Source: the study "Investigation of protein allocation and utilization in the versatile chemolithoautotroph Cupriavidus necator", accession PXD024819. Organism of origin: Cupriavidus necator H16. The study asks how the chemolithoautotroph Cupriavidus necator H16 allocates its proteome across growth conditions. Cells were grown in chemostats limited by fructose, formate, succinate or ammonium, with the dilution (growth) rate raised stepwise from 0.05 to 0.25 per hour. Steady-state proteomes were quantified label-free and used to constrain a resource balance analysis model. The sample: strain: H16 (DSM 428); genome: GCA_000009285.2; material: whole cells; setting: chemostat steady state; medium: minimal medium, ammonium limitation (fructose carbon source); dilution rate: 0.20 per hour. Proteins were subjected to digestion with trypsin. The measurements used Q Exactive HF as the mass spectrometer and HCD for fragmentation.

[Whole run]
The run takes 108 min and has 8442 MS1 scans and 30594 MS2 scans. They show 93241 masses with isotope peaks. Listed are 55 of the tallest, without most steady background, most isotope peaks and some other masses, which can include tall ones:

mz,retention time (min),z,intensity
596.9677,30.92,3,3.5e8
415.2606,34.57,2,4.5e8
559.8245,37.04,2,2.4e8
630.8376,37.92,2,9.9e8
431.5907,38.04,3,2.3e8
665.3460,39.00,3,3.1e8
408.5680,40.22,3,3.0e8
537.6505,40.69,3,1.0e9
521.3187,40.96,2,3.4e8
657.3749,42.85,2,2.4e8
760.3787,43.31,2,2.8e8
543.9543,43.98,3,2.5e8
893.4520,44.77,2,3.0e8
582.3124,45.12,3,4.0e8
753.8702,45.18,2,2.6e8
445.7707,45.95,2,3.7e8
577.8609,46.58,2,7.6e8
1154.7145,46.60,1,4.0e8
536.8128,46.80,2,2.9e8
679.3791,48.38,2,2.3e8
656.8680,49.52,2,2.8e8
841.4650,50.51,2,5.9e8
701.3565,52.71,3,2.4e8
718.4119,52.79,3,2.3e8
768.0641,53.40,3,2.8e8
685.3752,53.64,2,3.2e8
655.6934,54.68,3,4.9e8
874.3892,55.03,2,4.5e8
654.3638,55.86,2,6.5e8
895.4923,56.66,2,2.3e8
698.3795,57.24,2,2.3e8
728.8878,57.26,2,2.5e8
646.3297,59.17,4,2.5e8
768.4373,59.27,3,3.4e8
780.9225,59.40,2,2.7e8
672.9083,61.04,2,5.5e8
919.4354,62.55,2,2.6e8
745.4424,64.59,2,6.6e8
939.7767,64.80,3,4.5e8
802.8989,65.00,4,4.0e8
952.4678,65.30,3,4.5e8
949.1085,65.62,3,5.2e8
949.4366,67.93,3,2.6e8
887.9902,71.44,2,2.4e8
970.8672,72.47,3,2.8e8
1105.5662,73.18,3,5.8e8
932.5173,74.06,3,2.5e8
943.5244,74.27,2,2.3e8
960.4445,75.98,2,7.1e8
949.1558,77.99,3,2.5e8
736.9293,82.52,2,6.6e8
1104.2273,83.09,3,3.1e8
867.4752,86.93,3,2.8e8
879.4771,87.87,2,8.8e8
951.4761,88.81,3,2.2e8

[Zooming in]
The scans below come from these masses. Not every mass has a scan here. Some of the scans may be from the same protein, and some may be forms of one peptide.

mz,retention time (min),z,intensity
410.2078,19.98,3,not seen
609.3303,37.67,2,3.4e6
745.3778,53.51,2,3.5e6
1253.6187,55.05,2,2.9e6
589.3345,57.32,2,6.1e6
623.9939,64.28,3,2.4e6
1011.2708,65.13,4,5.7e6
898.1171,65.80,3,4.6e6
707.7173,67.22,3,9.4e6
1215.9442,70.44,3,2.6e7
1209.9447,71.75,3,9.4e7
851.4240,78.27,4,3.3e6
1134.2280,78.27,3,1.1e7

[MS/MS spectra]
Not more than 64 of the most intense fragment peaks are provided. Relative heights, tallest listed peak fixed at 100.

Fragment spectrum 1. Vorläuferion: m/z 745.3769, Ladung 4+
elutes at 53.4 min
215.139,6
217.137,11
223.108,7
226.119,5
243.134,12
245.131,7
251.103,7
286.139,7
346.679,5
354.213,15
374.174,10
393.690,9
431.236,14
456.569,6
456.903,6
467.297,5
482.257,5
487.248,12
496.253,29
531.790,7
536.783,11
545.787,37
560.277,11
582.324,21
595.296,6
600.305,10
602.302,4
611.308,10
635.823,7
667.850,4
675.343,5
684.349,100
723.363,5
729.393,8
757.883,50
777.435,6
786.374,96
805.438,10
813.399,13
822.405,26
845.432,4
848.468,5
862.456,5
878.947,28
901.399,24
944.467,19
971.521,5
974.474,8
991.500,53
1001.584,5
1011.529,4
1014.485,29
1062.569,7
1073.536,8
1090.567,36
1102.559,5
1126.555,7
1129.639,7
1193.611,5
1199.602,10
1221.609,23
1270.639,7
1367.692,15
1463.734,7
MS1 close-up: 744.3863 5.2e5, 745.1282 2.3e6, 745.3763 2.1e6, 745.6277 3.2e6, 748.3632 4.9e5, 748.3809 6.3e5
Peptide matches:
- QFRYPIGEVMLEFPAGKLDPEEGAQR at M+1 - confident
Protein: GDP-mannose pyrophosphatase (H16_A1065, Q0KCR5)
Ions assigned: 215.139 LE-CO internal, 217.137 ML-CO internal, 226.119 PAG internal, 243.134 LE internal, 245.131 ML internal, 286.139 GEV internal, 346.679 b5 2+, 354.213 PAGK internal, 374.174 MLE internal, 393.690 y7 2+, 431.236 y4, 456.569 y13 3+, 456.903 y13 3+ M+1, 467.297 PAGKL internal, 487.248 b8-H2O 2+, 496.253 b8 2+, 536.783 b9-H2O 2+, 545.787 b9 2+, 560.277 y5, 582.324 PAGKLD internal, 595.296 b4, 600.305 y11 2+, 602.302 b10-H2O 2+, 611.308 b10 2+, 635.823 y12 2+, 667.850 b11 2+, 675.343 y13-H2O 2+, 684.349 y13 2+, 723.363 b12-H2O 2+, 757.883 y14 2+, 777.435 a6, 786.374 y7, 805.438 b6, 813.399 y15-H2O 2+, 822.405 y15 2+, 845.432 b7-NH3, 862.456 b7, 878.947 y16 2+, 901.399 y8, 944.467 y17 2+, 974.474 b8-NH3, 991.500 b8, 1014.485 y9, 1062.569 a9, 1073.536 b9-NH3, 1090.567 b9, 1193.611 a10, 1199.602 y11, 1221.609 b10, 1270.639 y12, 1367.692 y13, 1463.734 b12

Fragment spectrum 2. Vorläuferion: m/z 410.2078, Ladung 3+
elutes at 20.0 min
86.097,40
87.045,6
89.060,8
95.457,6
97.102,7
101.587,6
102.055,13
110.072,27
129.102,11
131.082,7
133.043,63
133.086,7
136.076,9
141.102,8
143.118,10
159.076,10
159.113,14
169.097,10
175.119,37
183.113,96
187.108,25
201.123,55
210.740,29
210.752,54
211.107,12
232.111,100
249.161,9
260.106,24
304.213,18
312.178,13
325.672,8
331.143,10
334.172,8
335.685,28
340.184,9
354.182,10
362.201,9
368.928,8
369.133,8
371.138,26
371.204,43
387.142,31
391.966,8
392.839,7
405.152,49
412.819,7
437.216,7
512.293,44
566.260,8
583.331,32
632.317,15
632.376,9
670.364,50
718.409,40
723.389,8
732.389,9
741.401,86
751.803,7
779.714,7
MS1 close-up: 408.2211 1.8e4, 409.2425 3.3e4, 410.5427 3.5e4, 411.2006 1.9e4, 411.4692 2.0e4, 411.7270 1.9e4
Peptide matches:
- EVC(cam)VASATVHR - confident
Protein: GDP-mannose pyrophosphatase (H16_A1065, Q0KCR5)
Ions assigned: 102.055 a1, 110.072 Imm-H, 133.043 Imm-C(cam), 175.119 y1, 201.123 a2, 211.107 b2-H2O, 312.178 y2, 331.143 C(cam)VA internal, 334.172 y9 3+, 335.685 y6 2+, 362.201 y7-H2O 2+, 371.138 b3-H2O, 371.204 y7 2+, 512.293 y4, 583.331 y5, 670.364 y6, 723.389 y7-H2O, 741.401 y7

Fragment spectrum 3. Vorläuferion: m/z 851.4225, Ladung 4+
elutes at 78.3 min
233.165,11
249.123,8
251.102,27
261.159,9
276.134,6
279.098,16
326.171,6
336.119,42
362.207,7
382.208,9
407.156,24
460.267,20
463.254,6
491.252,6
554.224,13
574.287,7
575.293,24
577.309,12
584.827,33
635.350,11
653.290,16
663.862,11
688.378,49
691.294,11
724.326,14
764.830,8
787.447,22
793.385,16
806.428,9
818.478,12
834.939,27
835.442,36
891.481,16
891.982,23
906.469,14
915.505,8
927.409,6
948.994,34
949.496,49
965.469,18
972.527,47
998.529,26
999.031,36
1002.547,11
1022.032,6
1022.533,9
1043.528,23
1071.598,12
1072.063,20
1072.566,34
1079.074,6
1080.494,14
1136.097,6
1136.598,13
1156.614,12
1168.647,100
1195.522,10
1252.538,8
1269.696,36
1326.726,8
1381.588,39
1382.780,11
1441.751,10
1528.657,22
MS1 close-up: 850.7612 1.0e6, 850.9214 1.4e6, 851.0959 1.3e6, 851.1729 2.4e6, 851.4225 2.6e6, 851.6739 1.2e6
Peptide matches:
- DLTHGEAQLDDGEFIETFITPVGQVIDWVR at M+2 - likely
- DLTHGEAQLDDGEFLETFITPVGQVIDWVR at M+2 - unlikely
Protein: GDP-mannose pyrophosphatase (H16_A1065, Q0KCR5)
Ions assigned, taking the likeliest candidate: 233.165 FI-CO internal, 249.123 TF internal, 261.159 FI internal, 362.207 TFI internal, 382.208 PVGQ internal, 460.267 y3, 463.254 TFIT internal, 491.252 FIET internal, 575.293 y4, 584.827 y10 2+, 635.350 y11 2+, 653.290 b6, 688.378 y5, 691.294 b13 2+, 724.326 b7, 764.830 b14 2+, 787.447 y6, 915.505 y7, 927.409 b17-H2O 2+, 965.469 b9, 972.527 y8, 1071.598 y9, 1080.494 b10, 1168.647 y10, 1195.522 b11, 1252.538 b12, 1269.696 y11, 1381.588 b13, 1382.780 y12, 1528.657 b14

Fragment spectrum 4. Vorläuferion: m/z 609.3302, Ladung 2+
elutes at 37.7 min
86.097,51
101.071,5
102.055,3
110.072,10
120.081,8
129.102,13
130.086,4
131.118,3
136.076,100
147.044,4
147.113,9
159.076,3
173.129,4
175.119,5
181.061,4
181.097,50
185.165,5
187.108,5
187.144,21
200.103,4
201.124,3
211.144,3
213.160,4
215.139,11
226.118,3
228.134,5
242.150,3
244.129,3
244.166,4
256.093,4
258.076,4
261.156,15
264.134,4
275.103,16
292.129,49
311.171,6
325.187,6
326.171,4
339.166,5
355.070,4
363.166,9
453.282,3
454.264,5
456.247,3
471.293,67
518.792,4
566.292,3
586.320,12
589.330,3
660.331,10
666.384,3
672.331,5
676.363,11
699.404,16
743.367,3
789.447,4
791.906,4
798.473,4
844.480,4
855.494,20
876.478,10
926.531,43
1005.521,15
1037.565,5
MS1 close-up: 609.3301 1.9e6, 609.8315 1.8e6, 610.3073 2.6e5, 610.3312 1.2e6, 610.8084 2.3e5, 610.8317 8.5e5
Peptide matches:
- YQAGVIDPLNK - confident
Protein: Amino acid aldolase or racemase (H16_B1211, Q0K1X3)
Ions assigned: 86.097 Imm-L/I, 101.071 Imm-Q, 129.102 y1-H2O, 130.086 y1-NH3, 136.076 Imm-Y, 147.113 y1, 185.165 VI-CO internal, 200.103 QA internal, 211.144 PL internal, 213.160 VI internal, 228.134 LN internal, 244.129 y2-NH3, 261.156 y2, 264.134 a2, 275.103 b2-NH3, 292.129 b2, 325.187 PLN internal, 326.171 IDP internal, 363.166 b3, 453.282 y4-H2O, 454.264 y4-NH3, 471.293 y4, 518.792 y10-H2O 2+, 586.320 y5, 699.404 y6, 798.473 y7, 855.494 y8, 926.531 y9, 1037.565 y10-NH3

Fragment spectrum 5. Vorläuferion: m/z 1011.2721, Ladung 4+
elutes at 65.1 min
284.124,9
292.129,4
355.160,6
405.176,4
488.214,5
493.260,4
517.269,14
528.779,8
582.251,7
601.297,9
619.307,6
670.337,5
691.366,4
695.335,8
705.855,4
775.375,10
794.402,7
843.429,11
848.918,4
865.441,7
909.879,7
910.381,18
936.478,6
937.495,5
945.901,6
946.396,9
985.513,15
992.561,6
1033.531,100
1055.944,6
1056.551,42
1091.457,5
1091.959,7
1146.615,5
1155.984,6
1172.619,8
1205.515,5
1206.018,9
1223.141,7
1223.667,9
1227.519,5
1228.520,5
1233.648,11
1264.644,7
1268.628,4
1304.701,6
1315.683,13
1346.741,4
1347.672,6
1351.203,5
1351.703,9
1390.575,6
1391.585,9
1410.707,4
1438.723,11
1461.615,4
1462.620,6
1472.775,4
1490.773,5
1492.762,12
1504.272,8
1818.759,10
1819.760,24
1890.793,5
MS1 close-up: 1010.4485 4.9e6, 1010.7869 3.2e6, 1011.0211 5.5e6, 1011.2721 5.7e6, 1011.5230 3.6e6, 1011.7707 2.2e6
Peptide matches:
- ALGRM(ox)ETPIAPDAAGQTGWNLLREELSLPAAVLYEDR at M+2 - confident
Protein: Amino acid aldolase or racemase (H16_B1211, Q0K1X3)
Ions assigned: 284.124 APD internal, 355.160 APDA internal, 493.260 b9 2+, 517.269 y9 2+, 528.779 b10 2+, 582.251 y4, 670.337 b13 2+, 695.335 y5, 705.855 b14 2+, 775.375 b7, 794.402 y6, 848.918 b17 2+, 865.441 y7, 936.478 y8, 937.495 y16 2+, 985.513 b9, 1033.531 y9, 1056.551 b10, 1146.615 y10, 1172.619 y20 2+, 1223.141 y21 2+, 1233.648 y11, 1268.628 b12, 1315.683 y23 2+, 1346.741 y12, 1347.672 b25 2+, 1351.203 y24 2+, 1351.703 y24 2+ M+1, 1410.707 b14, 1438.723 b27-H2O 2+, 1492.762 y27 2+, 1504.272 b28 2+

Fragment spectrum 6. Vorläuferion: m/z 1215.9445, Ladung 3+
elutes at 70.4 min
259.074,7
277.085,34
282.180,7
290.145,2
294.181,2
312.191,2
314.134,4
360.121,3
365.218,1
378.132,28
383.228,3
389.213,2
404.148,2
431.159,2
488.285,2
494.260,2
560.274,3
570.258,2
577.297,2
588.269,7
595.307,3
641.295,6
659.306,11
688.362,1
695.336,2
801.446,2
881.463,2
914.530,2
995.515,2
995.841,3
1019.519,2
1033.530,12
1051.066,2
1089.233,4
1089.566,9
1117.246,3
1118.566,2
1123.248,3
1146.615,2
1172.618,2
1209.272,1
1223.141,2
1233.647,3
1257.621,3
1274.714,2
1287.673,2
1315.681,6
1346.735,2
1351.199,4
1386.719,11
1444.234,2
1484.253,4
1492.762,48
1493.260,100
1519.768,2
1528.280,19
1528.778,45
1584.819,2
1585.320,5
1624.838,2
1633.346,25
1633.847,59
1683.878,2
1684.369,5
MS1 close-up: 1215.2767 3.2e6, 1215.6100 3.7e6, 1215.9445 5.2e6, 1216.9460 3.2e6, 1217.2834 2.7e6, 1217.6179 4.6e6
Peptide matches:
- M(ox)ETPIAPDAAGQTGWNLLREELSLPAAVLYEDR at M+3 - confident
Protein: Amino acid aldolase or racemase (H16_B1211, Q0K1X3)
Ions assigned: 259.074 b2-H2O, 277.085 b2, 282.180 PIA internal, 290.145 y2, 294.181 TPI-H2O internal, 312.191 TPI internal, 314.134 b3-CH4SO, 360.121 b3-H2O, 378.132 b3, 383.228 TPIA internal, 494.260 PIAPD internal, 560.274 a5, 570.258 b5-H2O, 588.269 b5, 595.307 b6-CH4SO, 641.295 b6-H2O, 659.306 b6, 695.336 y5, 1033.530 y9, 1051.066 y18 2+, 1089.233 y30 3+, 1089.566 y30 3+ M+1, 1146.615 y10, 1172.618 y20 2+, 1209.272 prec-NH3 3+, 1223.141 y21 2+, 1233.647 y11, 1315.681 y23 2+, 1346.735 y12, 1351.199 y24 2+, 1386.719 y25 2+, 1444.234 y26 2+, 1484.253 y27-NH3 2+, 1492.762 y27 2+, 1493.260 y27 2+ M+1, 1519.768 y28-NH3 2+, 1528.280 y28 2+, 1528.778 y28 2+ M+1, 1584.819 y29 2+, 1585.320 y29 2+ M+1, 1624.838 y30-NH3 2+, 1633.346 y30 2+, 1633.847 y30 2+ M+1, 1683.878 y31 2+, 1684.369 y31 2+ M+1

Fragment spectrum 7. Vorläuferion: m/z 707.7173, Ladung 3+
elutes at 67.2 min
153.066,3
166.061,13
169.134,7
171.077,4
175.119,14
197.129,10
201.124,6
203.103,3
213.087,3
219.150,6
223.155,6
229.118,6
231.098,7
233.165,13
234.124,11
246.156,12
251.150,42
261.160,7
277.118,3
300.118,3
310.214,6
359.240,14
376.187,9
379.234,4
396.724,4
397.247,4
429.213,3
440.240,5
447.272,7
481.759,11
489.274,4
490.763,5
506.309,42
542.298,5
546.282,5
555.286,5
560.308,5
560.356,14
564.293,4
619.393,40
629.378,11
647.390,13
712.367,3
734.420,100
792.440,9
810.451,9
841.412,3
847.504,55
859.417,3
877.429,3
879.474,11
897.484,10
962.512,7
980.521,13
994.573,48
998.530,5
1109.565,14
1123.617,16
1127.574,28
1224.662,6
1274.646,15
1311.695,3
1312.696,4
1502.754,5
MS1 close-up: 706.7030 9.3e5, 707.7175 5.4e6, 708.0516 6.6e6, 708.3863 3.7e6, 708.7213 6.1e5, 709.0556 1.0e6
Peptide matches:
- IHPVISYSTEFIDIFLAR - confident
Protein: GDP-mannose pyrophosphatase (H16_A1065, Q0KCR5)
Ions assigned: 169.134 PV-CO internal, 175.119 y1, 197.129 PV internal, 201.124 IS internal, 203.103 TE-CO internal, 213.087 TE-H2O internal, 223.155 a2, 229.118 ID internal, 231.098 TE internal, 233.165 FI-CO internal, 246.156 y2, 251.150 b2, 261.160 FI internal, 277.118 EF internal, 310.214 PVI internal, 359.240 y3, 376.187 FID internal, 396.724 b7-H2O 2+, 397.247 PVIS internal, 440.240 b8-H2O 2+, 447.272 b4, 489.274 FIDI internal, 490.763 b9-H2O 2+, 506.309 y4, 555.286 b10-H2O 2+, 560.308 PVISY internal, 560.356 b5, 564.293 b10 2+, 619.393 y5, 629.378 b6-H2O, 647.390 b6, 734.420 y6, 792.440 b7-H2O, 810.451 b7, 847.504 y7, 879.474 b8-H2O, 897.484 b8, 980.521 b9-H2O, 994.573 y8, 998.530 b9, 1109.565 b10-H2O, 1123.617 y9, 1127.574 b10, 1224.662 y10, 1274.646 b11, 1311.695 y11, 1312.696 y11 M+1, 1502.754 b13

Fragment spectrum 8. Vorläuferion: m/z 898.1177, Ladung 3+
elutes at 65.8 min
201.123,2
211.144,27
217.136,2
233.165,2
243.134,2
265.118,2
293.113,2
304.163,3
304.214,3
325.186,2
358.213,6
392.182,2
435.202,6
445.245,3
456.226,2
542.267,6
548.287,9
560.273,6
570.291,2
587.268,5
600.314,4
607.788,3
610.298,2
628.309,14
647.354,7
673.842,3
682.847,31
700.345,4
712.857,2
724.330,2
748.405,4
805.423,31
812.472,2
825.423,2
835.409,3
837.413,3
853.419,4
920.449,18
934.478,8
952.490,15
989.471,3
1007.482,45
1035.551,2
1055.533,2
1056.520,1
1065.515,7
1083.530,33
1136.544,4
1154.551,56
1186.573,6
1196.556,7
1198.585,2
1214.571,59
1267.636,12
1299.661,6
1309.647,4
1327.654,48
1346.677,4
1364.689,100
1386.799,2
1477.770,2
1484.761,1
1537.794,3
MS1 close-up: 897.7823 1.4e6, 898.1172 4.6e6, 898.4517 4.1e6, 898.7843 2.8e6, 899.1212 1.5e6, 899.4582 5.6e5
Peptide matches:
- EYVVHPGAVMMIPLFSDGTVLMER at M+1 - confident
Protein: GDP-mannose pyrophosphatase (H16_A1065, Q0KCR5)
Ions assigned: 201.123 TV internal, 211.144 IP internal, 265.118 a2, 293.113 b2, 304.163 y2, 325.186 PGAV internal, 358.213 PLF internal, 392.182 b3, 435.202 y3, 445.245 PLFS internal, 456.226 PGAVM internal, 542.267 b10 2+, 548.287 y4, 560.273 PLFSD internal, 587.268 PGAVMM internal, 600.314 a5, 607.788 b11 2+, 610.298 b5-H2O, 628.309 b5, 647.354 y5, 673.842 y12-H2O 2+, 682.847 y12 2+, 712.857 b13 2+, 748.405 y6, 805.423 y7, 825.423 a8, 835.409 b8-H2O, 853.419 b8, 920.449 y8, 934.478 b9-H2O, 952.490 b9, 989.471 y9-H2O, 1007.482 y9, 1055.533 a10, 1065.515 b10-H2O, 1083.530 b10, 1136.544 y10-H2O, 1154.551 y10, 1186.573 a11, 1196.556 b11-H2O, 1214.571 b11, 1267.636 y11, 1299.661 a12, 1309.647 b12-H2O, 1327.654 b12, 1346.677 y12-H2O, 1364.689 y12, 1477.770 y13, 1537.794 b14

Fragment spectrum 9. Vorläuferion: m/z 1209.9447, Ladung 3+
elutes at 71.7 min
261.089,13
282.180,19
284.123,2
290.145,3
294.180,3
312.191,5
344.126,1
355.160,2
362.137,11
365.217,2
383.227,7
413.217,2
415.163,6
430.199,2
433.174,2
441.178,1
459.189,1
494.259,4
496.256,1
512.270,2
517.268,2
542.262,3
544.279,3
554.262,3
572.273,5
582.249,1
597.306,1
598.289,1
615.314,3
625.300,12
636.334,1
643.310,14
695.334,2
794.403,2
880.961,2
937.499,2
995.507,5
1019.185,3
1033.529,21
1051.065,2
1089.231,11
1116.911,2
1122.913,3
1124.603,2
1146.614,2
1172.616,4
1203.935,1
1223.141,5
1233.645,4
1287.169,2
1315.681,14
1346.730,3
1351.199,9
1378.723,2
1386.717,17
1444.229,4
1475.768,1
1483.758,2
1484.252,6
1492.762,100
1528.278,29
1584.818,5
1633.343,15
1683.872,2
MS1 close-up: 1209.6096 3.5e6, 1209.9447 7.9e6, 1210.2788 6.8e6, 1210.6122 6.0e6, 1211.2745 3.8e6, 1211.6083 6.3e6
Peptide matches:
- METPIAPDAAGQTGWNLLREELSLPAAVLYEDR at M+1 - confident
Protein: Amino acid aldolase or racemase (H16_B1211, Q0K1X3)
Ions assigned: 261.089 b2, 282.180 PIA internal, 284.123 APD internal, 290.145 y2, 294.180 TPI-H2O internal, 312.191 TPI internal, 344.126 b3-H2O, 355.160 APDA internal, 362.137 b3, 383.227 TPIA internal, 441.178 b4-H2O, 459.189 b4, 494.259 PIAPD internal, 517.268 y9 2+, 544.279 a5, 554.262 b5-H2O, 572.273 b5, 582.249 y4, 615.314 a6, 625.300 b6-H2O, 643.310 b6, 695.334 y5, 794.403 y6, 880.961 y15 2+, 937.499 y16 2+, 1033.529 y9, 1051.065 y18 2+, 1089.231 y30 3+, 1122.913 y31 3+, 1146.614 y10, 1172.616 y20 2+, 1203.935 prec-NH3 3+, 1223.141 y21 2+, 1233.645 y11, 1287.169 y22 2+, 1315.681 y23 2+, 1346.730 y12, 1351.199 y24 2+, 1386.717 y25 2+, 1444.229 y26 2+, 1475.768 y13, 1483.758 y27-H2O 2+, 1484.252 y27-NH3 2+, 1492.762 y27 2+, 1528.278 y28 2+, 1584.818 y29 2+, 1633.343 y30 2+, 1683.872 y31 2+

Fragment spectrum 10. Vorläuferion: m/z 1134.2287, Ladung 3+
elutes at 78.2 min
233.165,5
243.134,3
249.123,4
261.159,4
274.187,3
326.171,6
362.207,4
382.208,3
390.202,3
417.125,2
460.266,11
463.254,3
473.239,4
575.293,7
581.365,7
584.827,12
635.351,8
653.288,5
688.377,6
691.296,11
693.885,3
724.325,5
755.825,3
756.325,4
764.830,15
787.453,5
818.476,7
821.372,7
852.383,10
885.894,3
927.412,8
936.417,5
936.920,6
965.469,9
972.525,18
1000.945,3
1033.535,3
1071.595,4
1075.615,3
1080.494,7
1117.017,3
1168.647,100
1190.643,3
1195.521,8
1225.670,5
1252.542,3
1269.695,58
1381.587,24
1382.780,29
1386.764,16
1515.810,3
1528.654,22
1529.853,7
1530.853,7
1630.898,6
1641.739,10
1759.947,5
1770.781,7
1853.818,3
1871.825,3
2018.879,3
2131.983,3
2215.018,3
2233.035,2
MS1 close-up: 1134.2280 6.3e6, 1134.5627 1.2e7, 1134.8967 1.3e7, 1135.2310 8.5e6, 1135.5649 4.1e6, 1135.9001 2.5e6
Peptide matches:
- DLTHGEAQLDDGEFIETFITPVGQVIDWVR - possible
- DLTHGEAQLDDGEFLETFITPVGQVIDWVR - possible
Protein: GDP-mannose pyrophosphatase (H16_A1065, Q0KCR5)
Ions assigned, taking the likeliest candidate: 233.165 FI-CO internal, 243.134 IE internal, 249.123 TF internal, 261.159 FI internal, 274.187 y2, 362.207 TFI internal, 382.208 PVGQ internal, 390.202 EFI internal, 417.125 DDGE internal, 460.266 y3, 463.254 TFIT internal, 575.293 y4, 584.827 y10 2+, 635.351 y11 2+, 653.288 b6, 688.377 y5, 691.296 b13 2+, 724.325 b7, 755.825 b14-H2O 2+, 756.325 b14-H2O 2+ M+1, 764.830 b14 2+, 787.453 y6, 821.372 b15 2+, 852.383 b8, 885.894 b16 2+, 927.412 b17-H2O 2+, 936.417 b17 2+, 936.920 b17 2+ M+1, 965.469 b9, 972.525 y8, 1000.945 b18-H2O 2+, 1071.595 y9, 1080.494 b10, 1117.017 b20 2+, 1168.647 y10, 1195.521 b11, 1252.542 b12, 1269.695 y11, 1381.587 b13, 1382.780 y12, 1528.654 b14, 1529.853 y13, 1530.853 y13 M+1, 1630.898 y14, 1641.739 b15, 1759.947 y15, 1770.781 b16, 1853.818 b17-H2O, 1871.825 b17, 2131.983 b19, 2215.018 b20-H2O, 2233.035 b20

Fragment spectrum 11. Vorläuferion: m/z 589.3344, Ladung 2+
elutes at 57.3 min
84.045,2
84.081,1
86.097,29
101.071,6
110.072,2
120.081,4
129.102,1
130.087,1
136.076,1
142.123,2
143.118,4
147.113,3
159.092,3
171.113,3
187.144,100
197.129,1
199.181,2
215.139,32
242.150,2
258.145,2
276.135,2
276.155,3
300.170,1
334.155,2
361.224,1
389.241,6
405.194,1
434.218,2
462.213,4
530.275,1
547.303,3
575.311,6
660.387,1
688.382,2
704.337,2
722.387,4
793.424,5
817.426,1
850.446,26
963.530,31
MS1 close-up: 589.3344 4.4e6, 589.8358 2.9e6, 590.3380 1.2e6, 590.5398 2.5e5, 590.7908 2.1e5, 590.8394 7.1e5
Peptide matches:
- TIIGAFWLEK - confident
Protein: GDP-mannose pyrophosphatase (H16_A1065, Q0KCR5)
Ions assigned: 84.045 Imm-E-H2O, 84.081 Imm-K-NH3, 86.097 Imm-L/I, 120.081 Imm-F, 129.102 y1-H2O, 130.087 y1-NH3, 143.118 IG-CO internal, 147.113 y1, 159.092 Imm-W, 171.113 IG internal, 187.144 a2, 197.129 b2-H2O, 215.139 b2, 242.150 IGA internal, 258.145 y2-H2O, 276.135 GAF internal, 276.155 y2, 300.170 WL internal, 334.155 FW internal, 389.241 y3, 405.194 AFW internal, 462.213 GAFW internal, 722.387 y5, 793.424 y6, 850.446 y7, 963.530 y8

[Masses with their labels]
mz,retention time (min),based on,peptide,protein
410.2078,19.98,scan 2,EVC(cam)VASATVHR,GDP-mannose pyrophosphatase (Q0KCR5)
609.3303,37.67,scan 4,YQAGVIDPLNK,Amino acid aldolase or racemase (Q0K1X3)
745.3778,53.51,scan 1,QFRYPIGEVMLEFPAGKLDPEEGAQR at M+1,GDP-mannose pyrophosphatase (Q0KCR5)
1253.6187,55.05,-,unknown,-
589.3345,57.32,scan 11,TIIGAFWLEK,GDP-mannose pyrophosphatase (Q0KCR5)
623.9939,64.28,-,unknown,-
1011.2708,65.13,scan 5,ALGRM(ox)ETPIAPDAAGQTGWNLLREELSLPAAVLYEDR at M+2,Amino acid aldolase or racemase (Q0K1X3)
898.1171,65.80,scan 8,EYVVHPGAVMMIPLFSDGTVLMER at M+1,GDP-mannose pyrophosphatase (Q0KCR5)
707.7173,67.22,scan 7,IHPVISYSTEFIDIFLAR,GDP-mannose pyrophosphatase (Q0KCR5)
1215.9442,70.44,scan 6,M(ox)ETPIAPDAAGQTGWNLLREELSLPAAVLYEDR at M+3,Amino acid aldolase or racemase (Q0K1X3)
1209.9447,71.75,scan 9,METPIAPDAAGQTGWNLLREELSLPAAVLYEDR at M+1,Amino acid aldolase or racemase (Q0K1X3)
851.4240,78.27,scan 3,DLTHGEAQLDDGEFIETFITPVGQVIDWVR at M+2 (I or L uncertain),GDP-mannose pyrophosphatase (Q0KCR5)
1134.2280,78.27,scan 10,DLTHGEAQLDDGEFIETFITPVGQVIDWVR (I or L uncertain),GDP-mannose pyrophosphatase (Q0KCR5)

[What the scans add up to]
- Scans 1, 2, 3, 7, 8, 10 and 11: 6 peptides of GDP-mannose pyrophosphatase (H16_A1065, Q0KCR5). These scans cover residues 24-34, 56-105, 128-175 and 184-193 of its 211 residues.
- Scans 4, 5, 6 and 9: 3 peptides of Amino acid aldolase or racemase (H16_B1211, Q0K1X3). These scans cover residues 6-53 of its 422 residues.